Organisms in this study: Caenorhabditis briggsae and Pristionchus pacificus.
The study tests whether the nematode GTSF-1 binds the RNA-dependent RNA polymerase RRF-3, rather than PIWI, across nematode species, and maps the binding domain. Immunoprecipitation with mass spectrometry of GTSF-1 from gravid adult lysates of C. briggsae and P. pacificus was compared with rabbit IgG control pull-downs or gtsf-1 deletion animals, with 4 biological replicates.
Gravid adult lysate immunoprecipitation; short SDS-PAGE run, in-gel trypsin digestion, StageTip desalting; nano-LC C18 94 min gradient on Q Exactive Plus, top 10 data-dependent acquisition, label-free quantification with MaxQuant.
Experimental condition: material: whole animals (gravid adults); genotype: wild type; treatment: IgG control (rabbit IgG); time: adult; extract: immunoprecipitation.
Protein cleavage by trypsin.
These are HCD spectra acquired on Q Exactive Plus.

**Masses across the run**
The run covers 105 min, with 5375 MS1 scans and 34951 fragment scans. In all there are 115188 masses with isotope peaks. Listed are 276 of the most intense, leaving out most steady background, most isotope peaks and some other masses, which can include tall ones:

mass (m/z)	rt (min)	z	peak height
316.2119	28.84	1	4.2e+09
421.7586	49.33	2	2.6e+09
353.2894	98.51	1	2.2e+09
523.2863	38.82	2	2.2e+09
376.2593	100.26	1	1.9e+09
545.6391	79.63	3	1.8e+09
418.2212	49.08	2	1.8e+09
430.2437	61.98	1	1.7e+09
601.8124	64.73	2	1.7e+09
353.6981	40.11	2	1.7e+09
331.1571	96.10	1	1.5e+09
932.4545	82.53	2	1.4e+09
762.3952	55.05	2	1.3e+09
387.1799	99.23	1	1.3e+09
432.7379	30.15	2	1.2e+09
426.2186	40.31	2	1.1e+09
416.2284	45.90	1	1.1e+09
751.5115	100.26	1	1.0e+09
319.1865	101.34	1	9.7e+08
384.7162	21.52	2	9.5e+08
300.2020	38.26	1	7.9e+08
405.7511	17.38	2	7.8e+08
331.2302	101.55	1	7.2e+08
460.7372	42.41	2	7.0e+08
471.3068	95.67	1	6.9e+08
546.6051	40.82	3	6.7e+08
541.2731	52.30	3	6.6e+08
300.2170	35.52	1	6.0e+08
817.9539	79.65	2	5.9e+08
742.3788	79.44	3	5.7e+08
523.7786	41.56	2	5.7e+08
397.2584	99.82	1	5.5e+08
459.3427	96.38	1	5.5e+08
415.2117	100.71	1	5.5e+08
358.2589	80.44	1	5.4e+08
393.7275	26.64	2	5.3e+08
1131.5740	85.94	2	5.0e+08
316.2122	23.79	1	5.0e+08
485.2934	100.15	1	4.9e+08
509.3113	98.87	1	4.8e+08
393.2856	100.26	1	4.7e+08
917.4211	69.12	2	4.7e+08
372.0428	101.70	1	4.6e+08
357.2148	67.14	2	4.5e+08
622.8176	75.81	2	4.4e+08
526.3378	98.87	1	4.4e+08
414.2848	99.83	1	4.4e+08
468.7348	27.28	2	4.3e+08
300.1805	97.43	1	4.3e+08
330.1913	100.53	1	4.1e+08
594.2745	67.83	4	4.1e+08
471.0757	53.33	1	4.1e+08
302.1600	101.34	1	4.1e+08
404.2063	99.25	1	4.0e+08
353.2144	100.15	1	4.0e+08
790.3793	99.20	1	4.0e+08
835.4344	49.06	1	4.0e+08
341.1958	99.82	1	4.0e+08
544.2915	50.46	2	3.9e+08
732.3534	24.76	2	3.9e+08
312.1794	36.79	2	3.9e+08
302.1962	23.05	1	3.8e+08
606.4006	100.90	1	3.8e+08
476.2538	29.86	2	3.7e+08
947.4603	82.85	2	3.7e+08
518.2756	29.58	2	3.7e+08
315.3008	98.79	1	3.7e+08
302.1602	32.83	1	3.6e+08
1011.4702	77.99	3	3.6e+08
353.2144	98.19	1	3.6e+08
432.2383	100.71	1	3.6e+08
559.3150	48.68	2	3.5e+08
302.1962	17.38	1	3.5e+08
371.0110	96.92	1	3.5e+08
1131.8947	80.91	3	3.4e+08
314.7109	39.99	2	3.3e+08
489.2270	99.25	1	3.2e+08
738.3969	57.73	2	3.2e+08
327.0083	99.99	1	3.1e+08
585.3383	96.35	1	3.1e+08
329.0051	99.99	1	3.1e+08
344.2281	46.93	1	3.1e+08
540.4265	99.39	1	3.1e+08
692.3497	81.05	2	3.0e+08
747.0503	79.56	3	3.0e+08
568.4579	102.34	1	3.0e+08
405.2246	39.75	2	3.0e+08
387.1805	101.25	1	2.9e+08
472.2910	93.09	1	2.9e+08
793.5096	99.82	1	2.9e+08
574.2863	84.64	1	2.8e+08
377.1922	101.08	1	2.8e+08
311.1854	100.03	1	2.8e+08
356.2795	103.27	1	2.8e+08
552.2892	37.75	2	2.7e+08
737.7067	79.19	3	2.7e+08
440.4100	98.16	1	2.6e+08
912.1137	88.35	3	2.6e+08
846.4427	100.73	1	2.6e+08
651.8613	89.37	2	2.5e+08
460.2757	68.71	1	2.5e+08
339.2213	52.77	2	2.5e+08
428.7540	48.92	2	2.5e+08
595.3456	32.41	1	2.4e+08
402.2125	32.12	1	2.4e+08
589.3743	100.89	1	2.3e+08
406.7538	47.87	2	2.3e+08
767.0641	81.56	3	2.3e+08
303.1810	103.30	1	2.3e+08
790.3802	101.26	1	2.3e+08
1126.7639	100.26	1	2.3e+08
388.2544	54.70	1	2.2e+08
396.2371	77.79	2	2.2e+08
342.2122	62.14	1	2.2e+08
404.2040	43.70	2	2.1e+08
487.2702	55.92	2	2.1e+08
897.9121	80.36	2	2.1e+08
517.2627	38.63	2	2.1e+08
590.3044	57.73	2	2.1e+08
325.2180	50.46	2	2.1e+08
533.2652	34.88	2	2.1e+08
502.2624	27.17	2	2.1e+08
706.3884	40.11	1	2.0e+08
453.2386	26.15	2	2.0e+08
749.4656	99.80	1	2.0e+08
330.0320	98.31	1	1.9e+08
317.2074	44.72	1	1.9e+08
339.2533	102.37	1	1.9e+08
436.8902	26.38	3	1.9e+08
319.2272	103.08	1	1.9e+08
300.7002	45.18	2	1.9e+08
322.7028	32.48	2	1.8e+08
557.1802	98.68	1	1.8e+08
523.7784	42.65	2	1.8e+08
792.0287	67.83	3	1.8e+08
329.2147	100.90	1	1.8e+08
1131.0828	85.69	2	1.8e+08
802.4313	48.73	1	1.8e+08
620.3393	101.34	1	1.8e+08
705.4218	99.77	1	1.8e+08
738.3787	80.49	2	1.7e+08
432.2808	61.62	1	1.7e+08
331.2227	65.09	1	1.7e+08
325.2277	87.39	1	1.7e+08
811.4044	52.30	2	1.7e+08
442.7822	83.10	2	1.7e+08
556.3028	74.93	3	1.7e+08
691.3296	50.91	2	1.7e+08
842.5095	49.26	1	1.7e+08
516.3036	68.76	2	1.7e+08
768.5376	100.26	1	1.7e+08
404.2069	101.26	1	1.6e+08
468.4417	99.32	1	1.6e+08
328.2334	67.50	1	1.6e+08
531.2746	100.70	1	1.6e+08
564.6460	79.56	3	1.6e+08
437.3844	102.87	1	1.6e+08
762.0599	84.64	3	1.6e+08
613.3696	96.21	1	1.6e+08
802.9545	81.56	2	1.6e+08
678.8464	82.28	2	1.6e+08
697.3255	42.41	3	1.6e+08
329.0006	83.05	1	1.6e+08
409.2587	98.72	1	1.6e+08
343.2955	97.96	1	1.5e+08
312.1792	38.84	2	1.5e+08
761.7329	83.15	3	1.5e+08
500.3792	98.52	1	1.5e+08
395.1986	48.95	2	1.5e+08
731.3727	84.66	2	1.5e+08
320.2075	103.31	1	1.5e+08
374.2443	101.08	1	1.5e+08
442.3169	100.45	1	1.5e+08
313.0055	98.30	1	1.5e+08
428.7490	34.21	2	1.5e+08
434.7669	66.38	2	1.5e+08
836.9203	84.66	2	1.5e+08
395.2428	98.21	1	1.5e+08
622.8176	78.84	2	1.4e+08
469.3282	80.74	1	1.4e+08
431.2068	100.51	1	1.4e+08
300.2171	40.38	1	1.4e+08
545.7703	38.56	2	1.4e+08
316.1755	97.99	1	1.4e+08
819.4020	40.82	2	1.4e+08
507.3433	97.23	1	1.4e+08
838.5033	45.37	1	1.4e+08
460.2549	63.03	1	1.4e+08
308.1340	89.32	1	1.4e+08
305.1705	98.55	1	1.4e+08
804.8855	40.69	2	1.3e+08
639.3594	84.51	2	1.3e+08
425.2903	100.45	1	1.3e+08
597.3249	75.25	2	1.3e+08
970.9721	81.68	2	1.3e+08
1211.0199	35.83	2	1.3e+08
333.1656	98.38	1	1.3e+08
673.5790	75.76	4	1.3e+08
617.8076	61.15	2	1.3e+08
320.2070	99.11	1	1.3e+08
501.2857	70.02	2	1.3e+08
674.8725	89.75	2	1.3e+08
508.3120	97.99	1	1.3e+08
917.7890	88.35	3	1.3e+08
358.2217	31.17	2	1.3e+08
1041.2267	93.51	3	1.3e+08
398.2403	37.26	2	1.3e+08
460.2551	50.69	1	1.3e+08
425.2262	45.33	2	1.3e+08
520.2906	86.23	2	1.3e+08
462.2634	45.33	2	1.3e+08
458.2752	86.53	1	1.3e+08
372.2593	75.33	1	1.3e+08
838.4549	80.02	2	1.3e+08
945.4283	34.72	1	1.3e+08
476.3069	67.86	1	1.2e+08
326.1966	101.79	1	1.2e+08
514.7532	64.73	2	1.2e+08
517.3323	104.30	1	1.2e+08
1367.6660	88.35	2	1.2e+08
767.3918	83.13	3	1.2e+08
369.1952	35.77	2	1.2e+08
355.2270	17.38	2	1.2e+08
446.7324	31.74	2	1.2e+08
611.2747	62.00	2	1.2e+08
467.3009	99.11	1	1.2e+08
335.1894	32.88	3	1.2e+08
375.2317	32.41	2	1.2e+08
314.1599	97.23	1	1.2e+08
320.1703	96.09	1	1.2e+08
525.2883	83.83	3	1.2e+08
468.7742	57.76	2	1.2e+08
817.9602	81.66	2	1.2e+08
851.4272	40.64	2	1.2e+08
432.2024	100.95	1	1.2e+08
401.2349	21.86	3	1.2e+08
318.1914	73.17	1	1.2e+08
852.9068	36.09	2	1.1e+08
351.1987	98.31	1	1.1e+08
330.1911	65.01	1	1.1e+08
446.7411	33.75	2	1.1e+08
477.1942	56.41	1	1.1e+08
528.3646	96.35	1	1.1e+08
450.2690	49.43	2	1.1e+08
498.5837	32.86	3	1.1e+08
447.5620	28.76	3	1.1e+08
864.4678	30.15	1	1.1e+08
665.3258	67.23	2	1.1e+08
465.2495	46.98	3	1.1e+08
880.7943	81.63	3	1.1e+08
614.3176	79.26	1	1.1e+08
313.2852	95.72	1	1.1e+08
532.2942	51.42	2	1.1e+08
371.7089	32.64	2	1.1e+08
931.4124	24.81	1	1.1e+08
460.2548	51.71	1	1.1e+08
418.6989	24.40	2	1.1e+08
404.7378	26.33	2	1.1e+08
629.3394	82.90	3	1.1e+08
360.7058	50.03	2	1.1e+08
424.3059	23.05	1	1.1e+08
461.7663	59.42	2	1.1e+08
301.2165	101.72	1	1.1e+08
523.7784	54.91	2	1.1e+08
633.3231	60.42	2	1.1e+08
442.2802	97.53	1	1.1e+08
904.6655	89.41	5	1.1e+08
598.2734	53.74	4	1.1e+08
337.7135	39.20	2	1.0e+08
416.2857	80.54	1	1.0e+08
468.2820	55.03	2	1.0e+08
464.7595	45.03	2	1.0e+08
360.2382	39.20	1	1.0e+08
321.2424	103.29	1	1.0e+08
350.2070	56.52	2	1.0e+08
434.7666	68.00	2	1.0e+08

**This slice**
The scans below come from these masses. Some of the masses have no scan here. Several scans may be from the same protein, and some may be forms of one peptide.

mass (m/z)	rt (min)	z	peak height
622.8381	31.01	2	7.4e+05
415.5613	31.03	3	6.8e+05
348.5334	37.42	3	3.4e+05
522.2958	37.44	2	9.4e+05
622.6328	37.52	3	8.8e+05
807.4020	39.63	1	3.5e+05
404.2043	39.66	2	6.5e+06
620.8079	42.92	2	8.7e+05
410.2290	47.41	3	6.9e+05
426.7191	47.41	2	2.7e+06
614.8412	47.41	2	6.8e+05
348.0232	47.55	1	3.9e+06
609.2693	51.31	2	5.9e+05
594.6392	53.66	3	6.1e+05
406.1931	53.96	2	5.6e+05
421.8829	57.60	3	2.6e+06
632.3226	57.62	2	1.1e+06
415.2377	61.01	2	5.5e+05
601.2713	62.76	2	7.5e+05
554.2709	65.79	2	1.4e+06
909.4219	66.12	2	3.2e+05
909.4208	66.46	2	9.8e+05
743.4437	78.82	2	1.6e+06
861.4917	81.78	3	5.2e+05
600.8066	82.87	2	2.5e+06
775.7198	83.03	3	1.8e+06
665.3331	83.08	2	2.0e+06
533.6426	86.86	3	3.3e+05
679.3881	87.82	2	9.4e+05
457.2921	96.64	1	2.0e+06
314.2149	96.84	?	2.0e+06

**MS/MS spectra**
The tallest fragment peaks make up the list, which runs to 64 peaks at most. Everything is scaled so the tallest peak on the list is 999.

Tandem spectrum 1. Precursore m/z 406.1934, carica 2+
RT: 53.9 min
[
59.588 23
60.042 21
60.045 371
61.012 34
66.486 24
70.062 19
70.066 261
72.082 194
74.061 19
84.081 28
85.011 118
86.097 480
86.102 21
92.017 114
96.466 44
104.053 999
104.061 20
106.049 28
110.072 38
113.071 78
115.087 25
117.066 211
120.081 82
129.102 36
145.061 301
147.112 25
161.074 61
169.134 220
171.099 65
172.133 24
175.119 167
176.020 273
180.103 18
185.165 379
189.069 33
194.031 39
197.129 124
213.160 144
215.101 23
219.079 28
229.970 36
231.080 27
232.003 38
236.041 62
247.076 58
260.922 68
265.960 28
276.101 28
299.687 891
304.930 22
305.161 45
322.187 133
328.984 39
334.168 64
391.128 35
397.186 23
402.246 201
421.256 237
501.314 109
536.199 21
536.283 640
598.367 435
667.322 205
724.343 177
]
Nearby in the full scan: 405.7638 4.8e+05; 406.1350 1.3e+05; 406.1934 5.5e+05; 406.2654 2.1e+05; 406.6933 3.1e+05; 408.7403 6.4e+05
What each peak is: 175.119 -> y1 +R; 322.187 -> y2 +F; 421.256 -> y3 +V; 536.283 -> y4 +D; 667.322 -> y5 +M; 334.168 -> y5++; 724.343 -> y6 +G; 145.061 -> b2 +SG; 276.101 -> b3 +M; 391.128 -> b4 +D; 305.161 -> y2-NH3; 60.045 -> a1; 117.066 -> a2; 397.186 -> precursor-H2O++; 161.074 -> GM-CO internal; 189.069 -> GM internal; 215.101 -> DV internal; 219.079 -> MD-CO internal; 247.076 -> MD internal; 72.082 -> imm. V; 104.053 -> imm. M; 120.081 -> imm. F
Top hit: SGMDVFR [very high, 99%]
From: pyruvate carboxylase (WBGene00118450, A0A2A6BWF1, Pristionchus pacificus)

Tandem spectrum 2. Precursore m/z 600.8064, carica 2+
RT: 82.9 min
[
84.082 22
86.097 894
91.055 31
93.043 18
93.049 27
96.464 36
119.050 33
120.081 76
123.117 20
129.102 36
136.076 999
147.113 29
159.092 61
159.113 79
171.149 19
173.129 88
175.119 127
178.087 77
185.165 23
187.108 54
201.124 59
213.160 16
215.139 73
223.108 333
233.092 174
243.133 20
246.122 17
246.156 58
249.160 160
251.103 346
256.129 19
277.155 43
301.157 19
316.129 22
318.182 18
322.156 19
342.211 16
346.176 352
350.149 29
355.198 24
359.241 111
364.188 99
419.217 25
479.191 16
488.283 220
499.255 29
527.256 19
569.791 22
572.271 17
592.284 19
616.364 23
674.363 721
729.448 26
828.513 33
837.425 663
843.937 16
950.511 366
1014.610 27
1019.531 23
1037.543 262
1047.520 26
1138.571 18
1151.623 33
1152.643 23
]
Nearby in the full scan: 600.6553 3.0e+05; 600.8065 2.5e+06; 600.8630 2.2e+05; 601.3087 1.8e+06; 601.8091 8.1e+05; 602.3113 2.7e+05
What each peak is: 175.119 -> y1 +R; 246.156 -> y2 +A; 359.241 -> y3 +L; 488.283 -> y4 +E; 674.363 -> y5 +W; 837.425 -> y6 +Y; 419.217 -> y6++; 950.511 -> y7 +L; 1037.543 -> y8 +S; 251.103 -> b2 +YS; 364.188 -> b3 +L; 527.256 -> b4 +Y; 342.211 -> y3-NH3; 1019.531 -> y8-H2O; 233.092 -> b2-H2O; 346.176 -> b3-H2O; 223.108 -> a2; 499.255 -> a4; 173.129 -> SL-CO internal; 201.124 -> SL internal; 215.139 -> EL-CO internal; 243.133 -> EL internal; 249.160 -> LY-CO internal; 277.155 -> LY internal; 316.129 -> WE internal; 322.156 -> YW-CO internal; 350.149 -> YW internal; 479.191 -> YWE internal; 86.097 -> imm. L/I; 136.076 -> imm. Y; 159.092 -> imm. W
Top hit: YSLYWELAR [very high, 99%]
From: pyruvate carboxylase (WBGene00118450, A0A2A6BWF1, Pristionchus pacificus)

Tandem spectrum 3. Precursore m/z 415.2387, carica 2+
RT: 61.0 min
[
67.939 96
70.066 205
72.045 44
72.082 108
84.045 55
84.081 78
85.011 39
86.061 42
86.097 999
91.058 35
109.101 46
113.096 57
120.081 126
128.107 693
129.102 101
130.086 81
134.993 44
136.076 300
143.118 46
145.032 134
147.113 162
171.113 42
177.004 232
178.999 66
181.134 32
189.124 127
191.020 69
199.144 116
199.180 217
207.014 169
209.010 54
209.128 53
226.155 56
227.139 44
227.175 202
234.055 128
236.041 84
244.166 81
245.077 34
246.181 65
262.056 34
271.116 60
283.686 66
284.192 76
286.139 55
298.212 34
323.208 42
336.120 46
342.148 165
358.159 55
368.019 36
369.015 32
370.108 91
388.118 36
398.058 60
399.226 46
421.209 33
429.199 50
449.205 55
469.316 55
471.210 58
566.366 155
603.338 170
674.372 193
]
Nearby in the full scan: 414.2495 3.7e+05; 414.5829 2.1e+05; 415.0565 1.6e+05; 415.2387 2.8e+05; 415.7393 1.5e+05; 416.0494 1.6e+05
What each peak is: 147.113 -> y1 +K; 246.181 -> y2 +V; 603.338 -> y5 +DEL; 674.372 -> y6 +A; 227.139 -> b2 +(+42.01)-LA; 471.210 -> b4 +DE; 129.102 -> y1-H2O; 130.086 -> y1-NH3; 209.128 -> b2-H2O; 128.107 -> a1; 199.144 -> a2; 358.159 -> DEL internal; 429.199 -> ADEL internal; 72.082 -> imm. V; 84.045 -> imm. E-H2O; 84.081 -> imm. K-NH3; 86.097 -> imm. L/I
Top hit: (+42.01)-LADELVK [moderate, 70%] or other [very low, 30%]
From: pyruvate carboxylase (WBGene00118450, A0A2A6BWF1, Pristionchus pacificus), if the peptide is right

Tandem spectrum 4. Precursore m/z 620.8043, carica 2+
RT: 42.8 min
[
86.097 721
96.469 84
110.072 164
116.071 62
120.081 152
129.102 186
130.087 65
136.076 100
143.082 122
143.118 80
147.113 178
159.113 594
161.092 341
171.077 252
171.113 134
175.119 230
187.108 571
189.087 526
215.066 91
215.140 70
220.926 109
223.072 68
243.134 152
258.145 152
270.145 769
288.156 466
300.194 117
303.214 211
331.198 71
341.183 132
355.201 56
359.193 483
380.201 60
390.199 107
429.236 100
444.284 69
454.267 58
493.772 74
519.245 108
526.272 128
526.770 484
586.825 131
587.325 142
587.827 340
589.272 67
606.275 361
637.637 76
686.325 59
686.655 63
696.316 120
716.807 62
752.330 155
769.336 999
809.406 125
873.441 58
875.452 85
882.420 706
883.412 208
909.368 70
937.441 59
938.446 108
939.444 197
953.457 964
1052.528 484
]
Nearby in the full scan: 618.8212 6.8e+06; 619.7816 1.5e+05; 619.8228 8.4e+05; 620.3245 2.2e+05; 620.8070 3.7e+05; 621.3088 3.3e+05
What each peak is: 147.113 -> y1 +K; 390.199 -> y3 +QD; 519.245 -> y4 +E; 606.275 -> y5 +S; 769.336 -> y6 +Y; 882.420 -> y7 +I; 953.457 -> y8 +A; 1052.528 -> y9 +V; 526.770 -> y9++; 189.087 -> b2 +TS; 288.156 -> b3 +V; 359.193 -> b4 +A; 129.102 -> y1-H2O; 130.087 -> y1-NH3; 171.077 -> b2-H2O; 270.145 -> b3-H2O; 341.183 -> b4-H2O; 454.267 -> b5-H2O; 161.092 -> a2; 331.198 -> a4; 143.118 -> VA-CO internal; 159.113 -> SV-CO internal; 171.113 -> VA internal; 187.108 -> SV internal; 258.145 -> SVA internal; 86.097 -> imm. L/I; 136.076 -> imm. Y
Top hit: TSVAIYSEQDK [high, 90%]
From: pyruvate carboxylase (WBGene00118450, A0A2A6BWF1, Pristionchus pacificus)

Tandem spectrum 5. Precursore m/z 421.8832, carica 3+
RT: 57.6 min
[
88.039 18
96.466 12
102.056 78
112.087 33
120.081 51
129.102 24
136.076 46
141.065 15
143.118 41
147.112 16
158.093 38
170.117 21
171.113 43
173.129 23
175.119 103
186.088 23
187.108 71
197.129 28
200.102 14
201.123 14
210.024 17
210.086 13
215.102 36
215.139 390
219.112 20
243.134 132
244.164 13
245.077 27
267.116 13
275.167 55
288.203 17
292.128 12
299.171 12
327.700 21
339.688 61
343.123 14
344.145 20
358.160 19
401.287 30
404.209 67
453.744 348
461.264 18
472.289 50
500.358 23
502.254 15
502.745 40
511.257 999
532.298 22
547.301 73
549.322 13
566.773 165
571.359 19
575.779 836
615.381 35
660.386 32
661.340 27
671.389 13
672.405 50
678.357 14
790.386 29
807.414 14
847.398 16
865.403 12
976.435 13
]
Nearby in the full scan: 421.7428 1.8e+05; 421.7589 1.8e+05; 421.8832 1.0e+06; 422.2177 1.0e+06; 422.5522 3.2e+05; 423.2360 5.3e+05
What each peak is: 175.119 -> y1 +R; 549.322 -> y4 +AFR; 275.167 -> y4++; 339.688 -> y5++ +E; 807.414 -> y6 +E; 404.209 -> y6++; 453.744 -> y7++ +V; 511.257 -> y8++ +D; 575.779 -> y9++ +E; 243.134 -> b2 +LE; 358.160 -> b3 +D; 158.093 -> y1-NH3; 461.264 -> y3-NH3; 532.298 -> y4-NH3; 661.340 -> y5-NH3; 790.386 -> y6-NH3; 502.254 -> y8-H2O++; 502.745 -> y8-NH3++; 566.773 -> y9-H2O++; 215.139 -> a2; 187.108 -> DV-CO internal; 215.102 -> DV internal; 219.112 -> AF internal; 245.077 -> ED internal; 344.145 -> EDV internal; 88.039 -> imm. D; 102.056 -> imm. E; 112.087 -> imm. R-NH3; 120.081 -> imm. F
Top hit: LEDVEEAFRR [very high, 99%]
From: pyruvate carboxylase (WBGene00118450, A0A2A6BWF1, Pristionchus pacificus)

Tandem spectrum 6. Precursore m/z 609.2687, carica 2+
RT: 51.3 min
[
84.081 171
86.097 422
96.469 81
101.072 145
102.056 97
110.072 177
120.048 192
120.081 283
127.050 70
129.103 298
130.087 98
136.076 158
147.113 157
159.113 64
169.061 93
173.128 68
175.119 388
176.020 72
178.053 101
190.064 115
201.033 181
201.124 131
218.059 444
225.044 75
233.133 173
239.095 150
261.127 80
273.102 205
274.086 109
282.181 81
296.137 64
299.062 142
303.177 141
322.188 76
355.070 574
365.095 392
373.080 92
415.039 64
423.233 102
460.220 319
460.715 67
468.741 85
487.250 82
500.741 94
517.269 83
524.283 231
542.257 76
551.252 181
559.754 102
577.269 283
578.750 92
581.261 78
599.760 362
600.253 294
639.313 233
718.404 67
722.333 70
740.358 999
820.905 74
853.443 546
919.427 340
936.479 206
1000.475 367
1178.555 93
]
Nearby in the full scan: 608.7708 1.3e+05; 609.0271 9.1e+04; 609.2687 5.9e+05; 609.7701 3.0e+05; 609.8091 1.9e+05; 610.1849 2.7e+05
What each peak is: 175.119 -> y1 +R; 322.188 -> y2 +F; 423.233 -> y3 +T; 524.283 -> y4 +T; 639.313 -> y5 +D; 740.358 -> y6 +T; 853.443 -> y7 +I; 1000.475 -> y8 +M(+15.99); 500.741 -> y8++; 218.059 -> b2 +GC(+57.02); 365.095 -> b3 +M(+15.99); 936.479 -> y8-CH4SO; 468.741 -> y8-CH4SO++; 190.064 -> a2; 577.269 -> precursor-CH4SO++; 233.133 -> M(+15.99)I-CO internal; 261.127 -> M(+15.99)I internal; 86.097 -> imm. L/I; 120.081 -> imm. F
Top hit: GC(+57.02)M(+15.99)ITDTTFR [very high, 99%]
From: pyruvate carboxylase (WBGene00118450, A0A2A6BWF1, Pristionchus pacificus)

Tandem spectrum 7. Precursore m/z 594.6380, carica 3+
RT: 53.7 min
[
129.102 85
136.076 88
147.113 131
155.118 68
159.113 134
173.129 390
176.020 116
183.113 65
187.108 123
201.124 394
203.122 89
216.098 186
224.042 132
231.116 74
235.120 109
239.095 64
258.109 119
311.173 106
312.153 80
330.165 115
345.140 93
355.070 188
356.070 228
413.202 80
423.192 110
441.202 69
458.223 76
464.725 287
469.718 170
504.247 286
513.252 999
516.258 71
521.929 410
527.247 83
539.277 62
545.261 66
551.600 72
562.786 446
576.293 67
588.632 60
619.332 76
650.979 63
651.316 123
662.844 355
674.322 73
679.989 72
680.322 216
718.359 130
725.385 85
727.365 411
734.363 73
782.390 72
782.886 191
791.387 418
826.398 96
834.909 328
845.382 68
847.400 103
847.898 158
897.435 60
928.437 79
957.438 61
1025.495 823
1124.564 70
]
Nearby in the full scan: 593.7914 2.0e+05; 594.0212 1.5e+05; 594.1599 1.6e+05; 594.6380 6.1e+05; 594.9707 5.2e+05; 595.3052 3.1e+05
What each peak is: 576.293 -> y4; 734.363 -> y6 +SA; 791.387 -> y7 +G; 928.437 -> y8 +H; 464.725 -> y8++; 1025.495 -> y9 +P; 513.252 -> y9++; 1124.564 -> y10 +V; 562.786 -> y10++; 619.332 -> y11++ +I; 662.844 -> y12++ +S; 727.365 -> y13++ +E; 834.909 -> y15++ +SQ; 201.124 -> b2 +LS; 458.223 -> b4 +QE; 545.261 -> b5 +S; 504.247 -> y9-H2O++; 718.359 -> y13-H2O++; 782.390 -> y14-H2O++; 782.886 -> y14-NH3++; 826.398 -> y15-NH3++; 183.113 -> b2-H2O; 311.173 -> b3-H2O; 312.153 -> b3-NH3; 441.202 -> b4-NH3; 527.247 -> b5-H2O; 516.258 -> b10-NH3++; 173.129 -> a2; 588.632 -> precursor-H2O+++; 216.098 -> SQ internal; 235.120 -> PH internal; 258.109 -> QE internal; 330.165 -> ESI internal; 345.140 -> SQE internal
Top hit: LSQESIVPHGSAIQC(+57.02)R [very high, 99%]
From: pyruvate carboxylase (WBGene00118450, A0A2A6BWF1, Pristionchus pacificus)

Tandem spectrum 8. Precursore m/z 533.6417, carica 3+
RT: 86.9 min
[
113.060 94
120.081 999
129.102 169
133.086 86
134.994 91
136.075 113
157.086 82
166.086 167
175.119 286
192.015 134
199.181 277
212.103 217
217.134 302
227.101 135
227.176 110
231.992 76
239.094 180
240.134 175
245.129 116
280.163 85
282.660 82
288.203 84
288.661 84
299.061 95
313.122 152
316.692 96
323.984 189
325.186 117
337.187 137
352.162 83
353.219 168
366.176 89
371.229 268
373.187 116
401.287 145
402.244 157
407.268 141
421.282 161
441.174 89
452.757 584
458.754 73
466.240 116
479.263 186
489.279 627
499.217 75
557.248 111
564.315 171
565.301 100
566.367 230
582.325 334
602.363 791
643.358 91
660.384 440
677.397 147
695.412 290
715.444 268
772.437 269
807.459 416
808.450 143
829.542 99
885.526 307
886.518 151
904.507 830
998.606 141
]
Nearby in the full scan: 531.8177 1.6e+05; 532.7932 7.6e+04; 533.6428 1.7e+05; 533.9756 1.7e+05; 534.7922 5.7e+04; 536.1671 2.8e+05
What each peak is: 175.119 -> y1 +R; 288.203 -> y2 +L; 401.287 -> y3 +L; 660.384 -> y5 +QM; 807.459 -> y6 +F; 904.507 -> y7 +P; 452.757 -> y7++; 371.229 -> b3 +EKI; 582.325 -> b5 +PN; 695.412 -> b6 +I; 643.358 -> y5-NH3; 240.134 -> b2-H2O; 353.219 -> b3-H2O; 564.315 -> b5-H2O; 565.301 -> b5-NH3; 282.660 -> b5-H2O++; 677.397 -> b6-H2O; 199.181 -> LL-CO internal; 212.103 -> PN internal; 217.134 -> PF-CO internal; 227.176 -> LL internal; 245.129 -> PF internal; 325.186 -> IPN internal; 373.187 -> PFQ internal; 120.081 -> imm. F
Top hit: EKIPNIPFQMLLR [very high, 99%]
From: pyruvate carboxylase (WBGene00118450, A0A2A6BWF1, Pristionchus pacificus)

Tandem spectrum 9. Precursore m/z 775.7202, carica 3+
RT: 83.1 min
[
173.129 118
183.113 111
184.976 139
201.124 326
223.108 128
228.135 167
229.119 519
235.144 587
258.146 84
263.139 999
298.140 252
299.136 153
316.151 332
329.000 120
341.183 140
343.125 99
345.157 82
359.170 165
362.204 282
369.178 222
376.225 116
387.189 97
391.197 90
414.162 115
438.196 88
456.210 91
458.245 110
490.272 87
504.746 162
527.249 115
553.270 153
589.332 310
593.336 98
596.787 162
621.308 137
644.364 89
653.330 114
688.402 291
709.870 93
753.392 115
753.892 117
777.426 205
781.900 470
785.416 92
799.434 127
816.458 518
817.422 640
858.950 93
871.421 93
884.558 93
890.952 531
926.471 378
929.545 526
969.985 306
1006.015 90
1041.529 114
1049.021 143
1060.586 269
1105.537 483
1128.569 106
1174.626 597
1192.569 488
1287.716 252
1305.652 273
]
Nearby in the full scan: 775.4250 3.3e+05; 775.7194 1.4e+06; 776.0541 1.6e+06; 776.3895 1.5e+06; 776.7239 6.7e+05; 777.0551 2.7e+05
What each peak is: 593.336 -> y5; 871.421 -> y7 +YD; 504.746 -> y8++ +H; 1105.537 -> y9 +P; 553.270 -> y9++; 1192.569 -> y10 +S; 596.787 -> y10++; 1305.652 -> y11 +I; 653.330 -> y11++; 709.870 -> y12++ +I; 753.392 -> y13++ +S; 781.900 -> y14++ +G; 817.422 -> y15++ +A; 890.952 -> y16++ +F; 926.471 -> y17++ +A; 969.985 -> y18++ +S; 1049.021 -> y20++ +SA; 229.119 -> b2 +LD; 316.151 -> b3 +S; 387.189 -> b4 +A; 644.364 -> y6-CH4SO; 1128.569 -> y10-CH4SO; 785.416 -> y15-CH4SO++; 858.950 -> y16-CH4SO++; 298.140 -> b3-H2O; 369.178 -> b4-H2O; 456.210 -> b5-H2O; 527.249 -> b6-H2O; 201.124 -> a2; 258.146 -> GSI internal; 753.892 -> y13++ M+1
Top hit: LDSASAFAGSIISPHYDSLM(+15.99)VK [very high, 99%]
From: pyruvate carboxylase (WBGene00118450, A0A2A6BWF1, Pristionchus pacificus)

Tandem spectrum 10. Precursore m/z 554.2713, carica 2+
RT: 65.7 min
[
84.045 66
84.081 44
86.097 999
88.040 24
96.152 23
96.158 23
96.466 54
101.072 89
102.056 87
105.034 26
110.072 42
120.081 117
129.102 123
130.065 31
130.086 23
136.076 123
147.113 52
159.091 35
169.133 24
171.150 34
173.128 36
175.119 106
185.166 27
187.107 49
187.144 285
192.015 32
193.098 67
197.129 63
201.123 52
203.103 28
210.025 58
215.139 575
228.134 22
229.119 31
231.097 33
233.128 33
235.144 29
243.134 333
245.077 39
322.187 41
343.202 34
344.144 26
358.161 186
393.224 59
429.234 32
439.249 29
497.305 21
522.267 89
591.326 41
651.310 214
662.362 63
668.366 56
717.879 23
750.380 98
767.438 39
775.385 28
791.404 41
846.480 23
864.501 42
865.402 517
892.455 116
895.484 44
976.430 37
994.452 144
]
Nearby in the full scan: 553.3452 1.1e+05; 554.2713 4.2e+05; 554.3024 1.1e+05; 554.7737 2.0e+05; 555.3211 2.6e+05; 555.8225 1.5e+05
Relative to scan 5, the neutral mass is about 156.10 Da lighter. Recurring here: that scan's b2, b3 and y1. Shifted by that mass: that scan's y4 to 393.224 (y3 here), y6 to 651.310 (y5 here).
What each peak is: 175.119 -> y1 +R; 322.187 -> y2 +F; 393.224 -> y3 +A; 522.267 -> y4 +E; 651.310 -> y5 +E; 750.380 -> y6 +V; 865.402 -> y7 +D; 994.452 -> y8 +E; 243.134 -> b2 +LE; 358.161 -> b3 +D; 976.430 -> y8-H2O; 215.139 -> a2; 201.123 -> VE-CO internal; 229.119 -> VE internal; 245.077 -> ED internal; 344.144 -> EDV internal; 84.045 -> imm. E-H2O; 86.097 -> imm. L/I; 88.040 -> imm. D; 102.056 -> imm. E; 120.081 -> imm. F
Top hit: LEDVEEAFR [very high, 99%]
From: pyruvate carboxylase (WBGene00118450, A0A2A6BWF1, Pristionchus pacificus)

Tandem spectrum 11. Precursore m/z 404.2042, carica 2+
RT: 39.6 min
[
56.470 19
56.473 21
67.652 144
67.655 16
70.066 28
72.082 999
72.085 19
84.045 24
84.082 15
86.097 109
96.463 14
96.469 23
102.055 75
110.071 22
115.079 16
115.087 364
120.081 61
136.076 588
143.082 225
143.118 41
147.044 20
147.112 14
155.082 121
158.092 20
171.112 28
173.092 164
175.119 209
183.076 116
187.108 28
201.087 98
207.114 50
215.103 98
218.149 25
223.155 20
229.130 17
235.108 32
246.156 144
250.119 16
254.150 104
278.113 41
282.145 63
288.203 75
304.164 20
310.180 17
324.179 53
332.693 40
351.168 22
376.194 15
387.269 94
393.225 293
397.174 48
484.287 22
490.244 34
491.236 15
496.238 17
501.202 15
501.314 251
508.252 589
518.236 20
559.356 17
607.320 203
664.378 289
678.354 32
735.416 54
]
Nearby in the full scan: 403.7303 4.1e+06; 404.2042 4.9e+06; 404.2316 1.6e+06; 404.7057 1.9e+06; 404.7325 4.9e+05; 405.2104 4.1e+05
What each peak is: 175.119 -> y1 +R; 246.156 -> y2 +A; 393.225 -> y3 +F; 508.252 -> y4 +D; 607.320 -> y5 +V; 304.164 -> y5++; 678.354 -> y6 +A; 201.087 -> b2 +EA; 158.092 -> y1-NH3; 229.130 -> y2-NH3; 376.194 -> y3-NH3; 490.244 -> y4-H2O; 183.076 -> b2-H2O; 282.145 -> b3-H2O; 397.174 -> b4-H2O; 102.055 -> a1; 173.092 -> a2; 143.118 -> AV-CO internal; 171.112 -> AV internal; 187.108 -> VD-CO internal; 215.103 -> VD internal; 72.082 -> imm. V; 84.045 -> imm. E-H2O; 120.081 -> imm. F
Top hit: EAVDFAR [very high, 99%]
From: pyruvate carboxylase (WBGene00118450, A0A2A6BWF1, Pristionchus pacificus)

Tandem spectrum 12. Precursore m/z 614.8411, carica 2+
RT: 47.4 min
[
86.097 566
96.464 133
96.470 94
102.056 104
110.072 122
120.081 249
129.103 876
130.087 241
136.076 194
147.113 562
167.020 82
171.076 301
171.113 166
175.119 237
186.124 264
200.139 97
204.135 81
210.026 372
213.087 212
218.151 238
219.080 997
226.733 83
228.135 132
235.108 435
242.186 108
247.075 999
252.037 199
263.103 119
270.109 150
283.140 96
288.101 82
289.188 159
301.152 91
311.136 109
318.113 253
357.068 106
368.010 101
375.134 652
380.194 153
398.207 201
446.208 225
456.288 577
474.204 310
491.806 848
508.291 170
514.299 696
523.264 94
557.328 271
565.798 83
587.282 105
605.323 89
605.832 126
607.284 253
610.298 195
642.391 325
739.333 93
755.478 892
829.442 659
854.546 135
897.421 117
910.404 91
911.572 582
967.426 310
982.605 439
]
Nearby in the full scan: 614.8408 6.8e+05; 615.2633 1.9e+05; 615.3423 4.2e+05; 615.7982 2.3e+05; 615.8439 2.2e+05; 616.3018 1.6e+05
What each peak is: 147.113 -> y1 +K; 218.151 -> y2 +A; 289.188 -> y3 +A; 514.299 -> y5 +PQ; 642.391 -> y6 +K; 755.478 -> y7 +L; 854.546 -> y8 +V; 911.572 -> y9 +G; 456.288 -> y9++; 982.605 -> y10 +A; 491.806 -> y10++; 557.328 -> y11++ +M; 247.075 -> b2 +DM; 318.113 -> b3 +A; 375.134 -> b4 +G; 474.204 -> b5 +V; 587.282 -> b6 +L; 129.103 -> y1-H2O; 130.087 -> y1-NH3; 200.139 -> y2-H2O; 398.207 -> b8-NH3++; 219.080 -> a2; 446.208 -> a5; 605.832 -> precursor-H2O++; 228.135 -> AGV internal; 242.186 -> LK internal; 86.097 -> imm. L/I
Top hit: DMAGVLKPQAAK [very high, 99%]
From: pyruvate carboxylase (WBGene00118450, A0A2A6BWF1, Pristionchus pacificus)

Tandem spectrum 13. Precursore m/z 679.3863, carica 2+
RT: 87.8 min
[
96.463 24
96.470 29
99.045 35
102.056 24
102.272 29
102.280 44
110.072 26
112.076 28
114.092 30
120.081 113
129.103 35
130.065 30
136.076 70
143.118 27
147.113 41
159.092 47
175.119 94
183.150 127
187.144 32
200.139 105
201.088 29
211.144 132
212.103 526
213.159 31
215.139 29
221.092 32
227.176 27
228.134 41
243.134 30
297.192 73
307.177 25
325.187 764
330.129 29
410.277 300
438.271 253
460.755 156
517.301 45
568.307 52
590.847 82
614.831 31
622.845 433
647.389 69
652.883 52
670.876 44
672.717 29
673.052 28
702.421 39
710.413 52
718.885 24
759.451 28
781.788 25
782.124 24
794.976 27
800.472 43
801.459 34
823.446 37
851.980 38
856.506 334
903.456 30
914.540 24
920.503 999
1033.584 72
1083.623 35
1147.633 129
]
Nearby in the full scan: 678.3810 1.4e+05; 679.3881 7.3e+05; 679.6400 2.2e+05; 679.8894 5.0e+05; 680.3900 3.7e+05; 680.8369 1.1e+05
What each peak is: 175.119 -> y1 +R; 823.446 -> y6; 920.503 -> y7 +P; 460.755 -> y7++; 1033.584 -> y8 +I; 517.301 -> y8++; 1147.633 -> y9 +N; 622.845 -> y10++ +P; 211.144 -> b2 +IP; 325.187 -> b3 +N; 438.271 -> b4 +I; 759.451 -> y6-CH4SO; 856.506 -> y7-CH4SO; 590.847 -> y10-CH4SO++; 307.177 -> b3-H2O; 183.150 -> a2; 297.192 -> a3; 410.277 -> a4; 647.389 -> precursor-CH4SO++; 670.876 -> precursor-NH3++; 200.139 -> NI-CO internal; 212.103 -> PN internal; 227.176 -> LL internal; 228.134 -> NI internal; 120.081 -> imm. F
Top hit: IPNIPFQM(+15.99)LLR [very high, 99%]
From: pyruvate carboxylase (WBGene00118450, A0A2A6BWF1, Pristionchus pacificus)

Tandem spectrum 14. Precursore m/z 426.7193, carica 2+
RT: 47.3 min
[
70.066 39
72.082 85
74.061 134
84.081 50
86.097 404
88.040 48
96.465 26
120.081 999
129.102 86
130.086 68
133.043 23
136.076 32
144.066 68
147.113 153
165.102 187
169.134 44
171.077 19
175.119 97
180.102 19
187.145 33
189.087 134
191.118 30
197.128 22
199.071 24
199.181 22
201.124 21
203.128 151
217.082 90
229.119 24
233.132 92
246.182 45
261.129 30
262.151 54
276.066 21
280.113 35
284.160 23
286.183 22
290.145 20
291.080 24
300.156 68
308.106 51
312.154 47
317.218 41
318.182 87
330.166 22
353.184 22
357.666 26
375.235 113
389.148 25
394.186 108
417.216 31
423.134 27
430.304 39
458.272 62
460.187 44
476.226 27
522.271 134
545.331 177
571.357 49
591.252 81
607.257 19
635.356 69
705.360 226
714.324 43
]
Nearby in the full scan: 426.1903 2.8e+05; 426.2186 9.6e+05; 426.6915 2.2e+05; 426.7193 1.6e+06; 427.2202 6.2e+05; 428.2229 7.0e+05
What each peak is: 147.113 -> y1 +K; 246.182 -> y2 +V; 317.218 -> y3 +A; 430.304 -> y4 +L; 545.331 -> y5 +D; 705.360 -> y6 +C(+57.02); 353.184 -> y6++; 308.106 -> b2 +FC(+57.02); 423.134 -> b3 +D; 607.257 -> b5 +LA; 129.102 -> y1-H2O; 130.086 -> y1-NH3; 280.113 -> a2; 201.124 -> DL-CO internal; 229.119 -> DL internal; 276.066 -> C(+57.02)D internal; 300.156 -> DLA internal; 389.148 -> C(+57.02)DL internal; 460.187 -> C(+57.02)DLA internal; 72.082 -> imm. V; 84.081 -> imm. K-NH3; 86.097 -> imm. L/I; 88.040 -> imm. D; 120.081 -> imm. F; 133.043 -> imm. C(cam)
Top hit: FC(+57.02)DLAVK [very high, 99%]
From: pyruvate carboxylase (WBGene00118450, A0A2A6BWF1, Pristionchus pacificus)

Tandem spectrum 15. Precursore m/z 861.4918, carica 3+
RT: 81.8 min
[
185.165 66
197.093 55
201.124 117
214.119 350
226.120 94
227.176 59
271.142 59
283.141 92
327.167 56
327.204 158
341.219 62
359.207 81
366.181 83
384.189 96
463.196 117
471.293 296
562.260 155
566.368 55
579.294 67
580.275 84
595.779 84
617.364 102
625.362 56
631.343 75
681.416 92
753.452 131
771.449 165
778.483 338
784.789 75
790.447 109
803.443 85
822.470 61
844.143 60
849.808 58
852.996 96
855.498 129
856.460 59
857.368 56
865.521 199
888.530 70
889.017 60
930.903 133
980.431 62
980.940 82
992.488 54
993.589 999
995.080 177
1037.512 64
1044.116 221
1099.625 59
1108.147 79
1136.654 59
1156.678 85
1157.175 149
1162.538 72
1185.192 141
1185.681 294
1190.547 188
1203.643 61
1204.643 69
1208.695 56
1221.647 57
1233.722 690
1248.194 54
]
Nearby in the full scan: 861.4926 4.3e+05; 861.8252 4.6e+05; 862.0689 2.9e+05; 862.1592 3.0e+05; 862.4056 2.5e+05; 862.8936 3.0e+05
What each peak is: 471.293 -> y4; 681.416 -> y6 +PI; 341.219 -> y6++; 778.483 -> y7 +P; 865.521 -> y8 +S; 1136.654 -> y11 +ATV; 1233.722 -> y12 +P; 617.364 -> y12++; 852.996 -> y16++; 888.530 -> y17++ +A; 993.589 -> y19++ +PL; 1044.116 -> y20++ +T; 1108.147 -> y21++ +Q; 1156.678 -> y22++ +P; 771.449 -> y22+++; 1185.192 -> y23++ +G; 214.119 -> b2 +VN; 271.142 -> b3 +G; 1221.647 -> b12; 1099.625 -> y21-NH3++; 197.093 -> b2-NH3; 579.294 -> b6-H2O; 580.275 -> b6-NH3; 1203.643 -> b12-H2O; 1204.643 -> b12-NH3; 855.498 -> precursor-H2O+++; 201.124 -> TV internal; 226.120 -> PQ internal; 283.141 -> GPQ internal; 327.167 -> PQT internal; 384.189 -> GPQT internal; 625.362 -> PLATEL internal; 1157.175 -> y22++ M+1
Top hit: VNGPQTPLATELKPATVSPPIPNIK [very high, 99%]
From: pyruvate carboxylase (WBGene00118450, A0A2A6BWF1, Pristionchus pacificus)

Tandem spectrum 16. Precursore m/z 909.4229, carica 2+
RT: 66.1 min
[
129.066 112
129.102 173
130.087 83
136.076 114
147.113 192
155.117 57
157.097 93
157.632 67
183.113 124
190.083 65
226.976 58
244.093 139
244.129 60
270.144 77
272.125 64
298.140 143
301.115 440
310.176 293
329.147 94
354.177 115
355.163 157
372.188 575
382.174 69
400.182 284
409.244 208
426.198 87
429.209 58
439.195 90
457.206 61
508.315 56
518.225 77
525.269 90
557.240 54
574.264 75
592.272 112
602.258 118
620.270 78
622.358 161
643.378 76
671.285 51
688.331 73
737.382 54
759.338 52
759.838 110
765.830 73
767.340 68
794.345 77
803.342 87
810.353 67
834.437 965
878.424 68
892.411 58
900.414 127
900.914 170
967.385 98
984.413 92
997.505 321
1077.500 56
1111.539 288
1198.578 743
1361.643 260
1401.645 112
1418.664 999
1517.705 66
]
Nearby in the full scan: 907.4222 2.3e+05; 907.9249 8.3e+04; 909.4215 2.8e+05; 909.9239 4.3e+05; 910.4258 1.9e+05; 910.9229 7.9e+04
What each peak is: 147.113 -> y1 +K; 310.176 -> y2 +Y; 409.244 -> y3 +V; 508.315 -> y4 +V; 622.358 -> y5 +N; 737.382 -> y6 +D; 834.437 -> y7 +P; 997.505 -> y8 +Y; 1111.539 -> y9 +N; 1198.578 -> y10 +S; 1361.643 -> y11 +Y; 1418.664 -> y12 +G; 129.066 -> b2 +GA; 244.093 -> b3 +N(+0.98); 301.115 -> b4 +G; 400.182 -> b5 +V; 457.206 -> b6 +G; 620.270 -> b7 +Y; 984.413 -> b10 +SNY; 129.102 -> y1-H2O; 130.087 -> y1-NH3; 1401.645 -> y12-NH3; 382.174 -> b5-H2O; 439.195 -> b6-H2O; 602.258 -> b7-H2O; 803.342 -> b9-H2O; 967.385 -> b10-NH3; 372.188 -> a5; 429.209 -> a6; 592.272 -> a7; 900.414 -> precursor-H2O++; 900.914 -> precursor-NH3++; 157.097 -> GV internal; 272.125 -> N(+0.98)GV internal; 329.147 -> DNV internal; 426.198 -> PDNV internal; 525.269 -> PDNVV internal; 688.331 -> PDNVVY internal; 136.076 -> imm. Y
Top hit: GAN(+0.98)GVGYSNYPDNVVYK [very high, 98%]
From: pyruvate carboxylase (WBGene00118450, A0A2A6BWF1, Pristionchus pacificus)

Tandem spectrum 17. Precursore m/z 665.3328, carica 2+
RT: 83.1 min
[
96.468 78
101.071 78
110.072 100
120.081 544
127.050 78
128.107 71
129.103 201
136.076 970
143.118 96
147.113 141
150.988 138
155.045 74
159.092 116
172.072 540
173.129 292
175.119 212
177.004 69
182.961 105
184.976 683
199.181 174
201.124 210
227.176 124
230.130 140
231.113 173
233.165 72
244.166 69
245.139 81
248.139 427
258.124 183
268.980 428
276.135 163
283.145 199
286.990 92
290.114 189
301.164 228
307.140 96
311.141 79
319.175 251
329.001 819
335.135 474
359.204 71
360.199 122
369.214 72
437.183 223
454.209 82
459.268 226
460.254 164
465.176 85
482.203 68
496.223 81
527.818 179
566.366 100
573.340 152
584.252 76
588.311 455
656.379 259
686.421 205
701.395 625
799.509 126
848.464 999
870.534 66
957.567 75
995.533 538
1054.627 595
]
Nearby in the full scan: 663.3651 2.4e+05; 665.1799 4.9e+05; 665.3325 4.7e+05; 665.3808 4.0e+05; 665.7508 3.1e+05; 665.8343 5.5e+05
What each peak is: 175.119 -> y1 +R; 360.199 -> y3 +NA; 459.268 -> y4 +V; 588.311 -> y5 +E; 701.395 -> y6 +I; 848.464 -> y7 +F; 995.533 -> y8 +F; 172.072 -> b2 +GN; 335.135 -> b3 +Y; 482.203 -> b4 +F; 155.045 -> b2-NH3; 465.176 -> b4-NH3; 307.140 -> a3; 454.209 -> a4; 283.145 -> YF-CO internal; 311.141 -> YF internal; 120.081 -> imm. F; 136.076 -> imm. Y
Top hit: GNYFFIEVNAR [very high, 99%]
From: pyruvate carboxylase (WBGene00118450, A0A2A6BWF1, Pristionchus pacificus)

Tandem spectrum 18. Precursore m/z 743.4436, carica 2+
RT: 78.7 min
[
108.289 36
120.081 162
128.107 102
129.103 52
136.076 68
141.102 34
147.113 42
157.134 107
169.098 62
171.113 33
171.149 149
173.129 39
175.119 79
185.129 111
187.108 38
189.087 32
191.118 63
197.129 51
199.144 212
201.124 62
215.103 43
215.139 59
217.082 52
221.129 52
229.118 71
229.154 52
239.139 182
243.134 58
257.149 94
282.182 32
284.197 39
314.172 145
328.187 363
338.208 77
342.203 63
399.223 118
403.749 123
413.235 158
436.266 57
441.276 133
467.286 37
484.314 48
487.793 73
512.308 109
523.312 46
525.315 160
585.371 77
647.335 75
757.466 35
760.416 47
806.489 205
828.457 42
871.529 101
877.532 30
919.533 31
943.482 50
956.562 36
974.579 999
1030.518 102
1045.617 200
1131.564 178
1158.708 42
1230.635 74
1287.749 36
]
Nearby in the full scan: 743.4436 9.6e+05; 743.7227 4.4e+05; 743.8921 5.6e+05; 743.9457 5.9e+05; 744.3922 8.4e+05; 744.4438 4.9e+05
What each peak is: 175.119 -> y1 +R; 525.315 -> y5; 806.489 -> y8 +PAL; 403.749 -> y8++; 877.532 -> y9 +A; 974.579 -> y10 +P; 487.793 -> y10++; 1045.617 -> y11 +A; 523.312 -> y11++; 1158.708 -> y12 +I; 1287.749 -> y13 +E; 199.144 -> b2 +VV; 328.187 -> b3 +E; 441.276 -> b4 +I; 512.308 -> b5 +A; 171.149 -> a2; 484.314 -> a5; 141.102 -> AP-CO internal; 157.134 -> IA-CO internal; 169.098 -> AP internal; 185.129 -> IA internal; 201.124 -> VE-CO internal; 215.139 -> EI-CO internal; 229.118 -> VE internal; 243.134 -> EI internal; 282.182 -> IAP internal; 314.172 -> EIA internal; 342.203 -> VEI internal
Top hit: VVEIAPAPALPPGVR [very high, 99%]
From: pyruvate carboxylase (WBGene00118450, A0A2A6BWF1, Pristionchus pacificus)

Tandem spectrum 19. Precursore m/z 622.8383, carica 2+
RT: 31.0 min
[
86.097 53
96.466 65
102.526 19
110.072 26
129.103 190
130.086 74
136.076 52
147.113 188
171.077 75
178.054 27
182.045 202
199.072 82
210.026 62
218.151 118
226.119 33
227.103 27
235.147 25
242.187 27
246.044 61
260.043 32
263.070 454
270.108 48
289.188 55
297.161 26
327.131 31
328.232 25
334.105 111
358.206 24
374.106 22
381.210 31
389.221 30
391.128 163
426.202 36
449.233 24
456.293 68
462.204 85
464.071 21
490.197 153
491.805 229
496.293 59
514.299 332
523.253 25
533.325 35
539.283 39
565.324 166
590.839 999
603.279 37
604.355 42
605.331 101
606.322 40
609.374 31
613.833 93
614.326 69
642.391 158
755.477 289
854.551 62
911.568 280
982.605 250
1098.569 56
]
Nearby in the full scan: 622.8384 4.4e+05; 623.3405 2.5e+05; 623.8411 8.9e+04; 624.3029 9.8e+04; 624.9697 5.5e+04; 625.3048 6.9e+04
Compared with scan 12, the neutral mass is about 15.99 Da heavier. Recurring here: scan 12's y5, y6, y7, y8, y9, y9++, y10 and y10++. Moved by the same mass: that scan's b2 to 263.070, b3 to 334.105, b4 to 391.128, b5 to 490.197, b6 to 603.279.
What each peak is: 147.113 -> y1 +K; 218.151 -> y2 +A; 289.188 -> y3 +A; 514.299 -> y5 +PQ; 642.391 -> y6 +K; 755.477 -> y7 +L; 854.551 -> y8 +V; 911.568 -> y9 +G; 456.293 -> y9++; 982.605 -> y10 +A; 491.805 -> y10++; 565.324 -> y11++ +M(+15.99); 263.070 -> b2 +DM(+15.99); 334.105 -> b3 +A; 391.128 -> b4 +G; 490.197 -> b5 +V; 603.279 -> b6 +L; 1098.569 -> b11; 129.103 -> y1-H2O; 130.086 -> y1-NH3; 533.325 -> y11-CH4SO++; 199.072 -> b2-CH4SO; 270.108 -> b3-CH4SO; 327.131 -> b4-CH4SO; 426.202 -> b5-CH4SO; 539.283 -> b6-CH4SO; 462.204 -> a5; 590.839 -> precursor-CH4SO++; 613.833 -> precursor-H2O++; 614.326 -> precursor-NH3++; 226.119 -> PQ internal; 242.187 -> LK internal; 86.097 -> imm. L/I
Top hit: DM(+15.99)AGVLKPQAAK [very high, 99%]
From: pyruvate carboxylase (WBGene00118450, A0A2A6BWF1, Pristionchus pacificus)

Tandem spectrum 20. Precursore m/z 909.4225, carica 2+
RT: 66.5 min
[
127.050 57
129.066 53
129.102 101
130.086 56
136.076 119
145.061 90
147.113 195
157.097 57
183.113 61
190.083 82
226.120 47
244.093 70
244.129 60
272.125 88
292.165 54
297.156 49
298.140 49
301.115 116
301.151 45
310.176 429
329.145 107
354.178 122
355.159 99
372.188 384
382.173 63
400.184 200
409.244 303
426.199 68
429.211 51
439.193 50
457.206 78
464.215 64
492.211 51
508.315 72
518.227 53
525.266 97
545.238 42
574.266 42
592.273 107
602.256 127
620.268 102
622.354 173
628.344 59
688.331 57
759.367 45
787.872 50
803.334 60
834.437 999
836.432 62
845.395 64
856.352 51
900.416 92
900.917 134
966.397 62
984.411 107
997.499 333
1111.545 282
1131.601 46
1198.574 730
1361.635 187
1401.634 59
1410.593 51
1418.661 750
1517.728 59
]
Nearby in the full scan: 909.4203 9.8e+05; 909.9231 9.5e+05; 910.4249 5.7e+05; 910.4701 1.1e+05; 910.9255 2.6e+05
Same precursor as scan 16 and at about the same time. The peaks in common include that scan's y4, y5, y7, y8, y9, y10, y11 and y12.
What each peak is: 147.113 -> y1 +K; 310.176 -> y2 +Y; 409.244 -> y3 +V; 508.315 -> y4 +V; 622.354 -> y5 +N; 834.437 -> y7 +PD; 997.499 -> y8 +Y; 1111.545 -> y9 +N; 1198.574 -> y10 +S; 1361.635 -> y11 +Y; 1418.661 -> y12 +G; 1517.728 -> y13 +V; 759.367 -> y13++; 787.872 -> y14++ +G; 845.395 -> y15++ +N(+0.98); 129.066 -> b2 +GA; 244.093 -> b3 +N(+0.98); 301.115 -> b4 +G; 400.184 -> b5 +V; 457.206 -> b6 +G; 620.268 -> b7 +Y; 984.411 -> b10 +SNY; 129.102 -> y1-H2O; 130.086 -> y1-NH3; 292.165 -> y2-H2O; 1401.634 -> y12-NH3; 382.173 -> b5-H2O; 439.193 -> b6-H2O; 602.256 -> b7-H2O; 803.334 -> b9-H2O; 966.397 -> b10-H2O; 372.188 -> a5; 429.211 -> a6; 592.273 -> a7; 900.416 -> precursor-H2O++; 900.917 -> precursor-NH3++; 157.097 -> GV internal; 272.125 -> N(+0.98)GV internal; 329.145 -> DNV internal; 426.199 -> PDNV internal; 525.266 -> PDNVV internal; 688.331 -> PDNVVY internal; 136.076 -> imm. Y
Top hit: GAN(+0.98)GVGYSNYPDNVVYK [very high, 99%]
From: pyruvate carboxylase (WBGene00118450, A0A2A6BWF1, Pristionchus pacificus)

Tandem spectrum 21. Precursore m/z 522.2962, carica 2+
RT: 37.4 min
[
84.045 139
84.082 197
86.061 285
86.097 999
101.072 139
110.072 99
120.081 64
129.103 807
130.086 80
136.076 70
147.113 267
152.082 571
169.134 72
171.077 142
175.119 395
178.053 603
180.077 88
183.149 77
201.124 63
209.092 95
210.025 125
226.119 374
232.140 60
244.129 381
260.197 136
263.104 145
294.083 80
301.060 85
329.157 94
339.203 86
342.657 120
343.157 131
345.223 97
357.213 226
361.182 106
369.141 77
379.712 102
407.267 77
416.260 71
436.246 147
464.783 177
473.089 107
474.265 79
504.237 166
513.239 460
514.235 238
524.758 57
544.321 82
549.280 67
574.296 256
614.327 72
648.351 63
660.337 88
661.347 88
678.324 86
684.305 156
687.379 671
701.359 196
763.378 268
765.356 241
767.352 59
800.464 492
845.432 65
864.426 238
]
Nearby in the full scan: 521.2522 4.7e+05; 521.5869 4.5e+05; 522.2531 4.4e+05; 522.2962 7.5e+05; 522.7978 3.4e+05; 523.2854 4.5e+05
What each peak is: 175.119 -> y1 +R; 345.223 -> y3 +AV; 574.296 -> y5 +ND; 687.379 -> y6 +L; 800.464 -> y7 +I; 464.783 -> y8++ +K; 244.129 -> b2 +DK; 357.213 -> b3 +I; 226.119 -> b2-H2O; 339.203 -> b3-H2O; 84.082 -> imm. K-NH3; 86.097 -> imm. L/I
Top hit: DKILNDAVR [very high, 99%]
From: pyruvate carboxylase (WBGene00118450, A0A2A6BWF1, Pristionchus pacificus)

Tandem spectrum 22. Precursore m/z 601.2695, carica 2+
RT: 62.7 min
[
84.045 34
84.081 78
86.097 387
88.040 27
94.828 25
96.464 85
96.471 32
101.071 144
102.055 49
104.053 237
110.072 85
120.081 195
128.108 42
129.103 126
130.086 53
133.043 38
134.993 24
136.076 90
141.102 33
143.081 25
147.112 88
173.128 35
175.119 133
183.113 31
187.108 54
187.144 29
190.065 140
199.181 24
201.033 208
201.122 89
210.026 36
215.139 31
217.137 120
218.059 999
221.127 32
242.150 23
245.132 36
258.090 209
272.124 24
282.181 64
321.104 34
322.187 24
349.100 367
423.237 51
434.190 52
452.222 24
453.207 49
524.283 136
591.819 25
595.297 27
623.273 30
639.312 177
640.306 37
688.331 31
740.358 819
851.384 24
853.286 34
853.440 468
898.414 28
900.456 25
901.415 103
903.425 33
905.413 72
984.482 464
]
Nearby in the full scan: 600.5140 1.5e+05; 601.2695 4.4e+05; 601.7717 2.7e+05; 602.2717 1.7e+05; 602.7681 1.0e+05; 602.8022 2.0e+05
Relative to scan 6, this peptide measures about 16.00 Da lighter. The peaks in common include that scan's b2, y1, y2, y3, y4, y5, y6 and y7. Shifted by that mass: that scan's b3 to 349.100, y8 to 984.482.
What each peak is: 175.119 -> y1 +R; 322.187 -> y2 +F; 423.237 -> y3 +T; 524.283 -> y4 +T; 639.312 -> y5 +D; 740.358 -> y6 +T; 853.440 -> y7 +I; 984.482 -> y8 +M; 218.059 -> b2 +GC(+57.02); 349.100 -> b3 +M; 190.065 -> a2; 321.104 -> a3; 187.144 -> IT-CO internal; 215.139 -> IT internal; 217.137 -> MI-CO internal; 245.132 -> MI internal; 86.097 -> imm. L/I; 88.040 -> imm. D; 104.053 -> imm. M; 120.081 -> imm. F; 133.043 -> imm. C(cam)
Top hit: GC(+57.02)MITDTTFR [very high, 99%]
From: pyruvate carboxylase (WBGene00118450, A0A2A6BWF1, Pristionchus pacificus)

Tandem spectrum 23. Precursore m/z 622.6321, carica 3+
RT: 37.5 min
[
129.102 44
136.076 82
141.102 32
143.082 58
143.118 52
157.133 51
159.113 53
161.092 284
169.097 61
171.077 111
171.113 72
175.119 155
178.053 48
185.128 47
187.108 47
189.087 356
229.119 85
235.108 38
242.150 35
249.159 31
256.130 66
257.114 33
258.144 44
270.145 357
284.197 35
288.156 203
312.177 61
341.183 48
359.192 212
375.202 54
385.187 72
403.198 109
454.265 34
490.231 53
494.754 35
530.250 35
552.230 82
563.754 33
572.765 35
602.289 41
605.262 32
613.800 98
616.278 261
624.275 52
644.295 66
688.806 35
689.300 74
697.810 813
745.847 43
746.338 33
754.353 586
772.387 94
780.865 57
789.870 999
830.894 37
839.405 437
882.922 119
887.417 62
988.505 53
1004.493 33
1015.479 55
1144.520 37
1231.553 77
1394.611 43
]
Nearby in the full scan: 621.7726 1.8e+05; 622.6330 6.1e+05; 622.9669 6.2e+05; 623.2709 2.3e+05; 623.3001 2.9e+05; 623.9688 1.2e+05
Relative to scan 4, the neutral mass is about 625.28 Da heavier. Shared peaks include scan 4's b2, b3 and b4. Moved by the same mass: scan 4's y1 to 772.387 (y6 here), y3 to 1015.479 (y8 here), y4 to 1144.520 (y9 here), y5 to 1231.553 (y10 here), y6 to 1394.611 (y11 here).
What each peak is: 175.119 -> y1 +R; 312.177 -> y2 +H; 530.250 -> y4 +SM; 644.295 -> y5 +N; 772.387 -> y6 +K; 887.417 -> y7 +D; 1015.479 -> y8 +Q; 1144.520 -> y9 +E; 572.765 -> y9++; 1231.553 -> y10 +S; 616.278 -> y10++; 1394.611 -> y11 +Y; 697.810 -> y11++; 754.353 -> y12++ +I; 789.870 -> y13++ +A; 839.405 -> y14++ +V; 882.922 -> y15++ +S; 189.087 -> b2 +TS; 288.156 -> b3 +V; 359.192 -> b4 +A; 257.114 -> y4-NH3++; 563.754 -> y9-H2O++; 688.806 -> y11-H2O++; 689.300 -> y11-NH3++; 780.865 -> y13-H2O++; 830.894 -> y14-NH3++; 171.077 -> b2-H2O; 270.145 -> b3-H2O; 341.183 -> b4-H2O; 454.265 -> b5-H2O; 161.092 -> a2; 143.118 -> VA-CO internal; 157.133 -> AI-CO internal; 159.113 -> SV-CO internal; 169.097 -> SV-H2O internal; 171.113 -> VA internal; 185.128 -> AI internal; 187.108 -> SV internal; 258.144 -> SVA internal; 284.197 -> VAI internal; 136.076 -> imm. Y
Top hit: TSVAIYSEQDKNSMHR [very high, 99%]
From: pyruvate carboxylase (WBGene00118450, A0A2A6BWF1, Pristionchus pacificus)

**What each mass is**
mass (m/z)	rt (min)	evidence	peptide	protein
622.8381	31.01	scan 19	DM(+15.99)AGVLKPQAAK	pyruvate carboxylase (A0A2A6BWF1)
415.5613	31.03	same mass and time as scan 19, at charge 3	DM(+15.99)AGVLKPQAAK	pyruvate carboxylase (A0A2A6BWF1)
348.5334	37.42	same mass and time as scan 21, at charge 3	DKILNDAVR	pyruvate carboxylase (A0A2A6BWF1)
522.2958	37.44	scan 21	DKILNDAVR	pyruvate carboxylase (A0A2A6BWF1)
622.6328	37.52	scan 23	TSVAIYSEQDKNSMHR	pyruvate carboxylase (A0A2A6BWF1)
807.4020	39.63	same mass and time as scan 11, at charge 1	EAVDFAR	pyruvate carboxylase (A0A2A6BWF1)
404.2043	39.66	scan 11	EAVDFAR	pyruvate carboxylase (A0A2A6BWF1)
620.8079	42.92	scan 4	TSVAIYSEQDK	pyruvate carboxylase (A0A2A6BWF1)
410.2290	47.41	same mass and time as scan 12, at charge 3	DMAGVLKPQAAK	pyruvate carboxylase (A0A2A6BWF1)
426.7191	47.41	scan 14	FC(+57.02)DLAVK	pyruvate carboxylase (A0A2A6BWF1)
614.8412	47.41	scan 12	DMAGVLKPQAAK	pyruvate carboxylase (A0A2A6BWF1)
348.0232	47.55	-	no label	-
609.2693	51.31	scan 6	GC(+57.02)M(+15.99)ITDTTFR	pyruvate carboxylase (A0A2A6BWF1)
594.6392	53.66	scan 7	LSQESIVPHGSAIQC(+57.02)R	pyruvate carboxylase (A0A2A6BWF1)
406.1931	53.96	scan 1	SGMDVFR	pyruvate carboxylase (A0A2A6BWF1)
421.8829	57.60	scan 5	LEDVEEAFRR	pyruvate carboxylase (A0A2A6BWF1)
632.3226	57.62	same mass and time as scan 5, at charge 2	LEDVEEAFRR	pyruvate carboxylase (A0A2A6BWF1)
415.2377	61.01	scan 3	(+42.01)-LADELVK (uncertain)	pyruvate carboxylase (A0A2A6BWF1), if the peptide is right
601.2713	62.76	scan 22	GC(+57.02)MITDTTFR	pyruvate carboxylase (A0A2A6BWF1)
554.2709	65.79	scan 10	LEDVEEAFR	pyruvate carboxylase (A0A2A6BWF1)
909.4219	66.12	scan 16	GAN(+0.98)GVGYSNYPDNVVYK	pyruvate carboxylase (A0A2A6BWF1)
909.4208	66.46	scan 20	GAN(+0.98)GVGYSNYPDNVVYK	pyruvate carboxylase (A0A2A6BWF1)
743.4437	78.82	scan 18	VVEIAPAPALPPGVR	pyruvate carboxylase (A0A2A6BWF1)
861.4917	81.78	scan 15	VNGPQTPLATELKPATVSPPIPNIK	pyruvate carboxylase (A0A2A6BWF1)
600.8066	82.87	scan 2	YSLYWELAR	pyruvate carboxylase (A0A2A6BWF1)
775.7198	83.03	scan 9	LDSASAFAGSIISPHYDSLM(+15.99)VK	pyruvate carboxylase (A0A2A6BWF1)
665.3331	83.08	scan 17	GNYFFIEVNAR	pyruvate carboxylase (A0A2A6BWF1)
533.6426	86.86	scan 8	EKIPNIPFQMLLR	pyruvate carboxylase (A0A2A6BWF1)
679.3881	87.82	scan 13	IPNIPFQM(+15.99)LLR	pyruvate carboxylase (A0A2A6BWF1)
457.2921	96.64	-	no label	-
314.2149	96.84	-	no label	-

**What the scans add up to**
- Scans 1, 2, 4, 5, 6, 7, 8, 9, 10, 11, 12, 13, 14, 15, 16, 17, 18, 19, 20, 21, 22 and 23: 19 peptides of pyruvate carboxylase (WBGene00118450, A0A2A6BWF1, Pristionchus pacificus). These scans cover residues 693-708, 810-816, 841-850, 905-928, 949-959, 993-1008, 1038-1059, 1140-1164, 1194-1203, 1264-1307, 1374-1385 and 1466-1474 of its 1828 residues. Scan 3 may belong here too.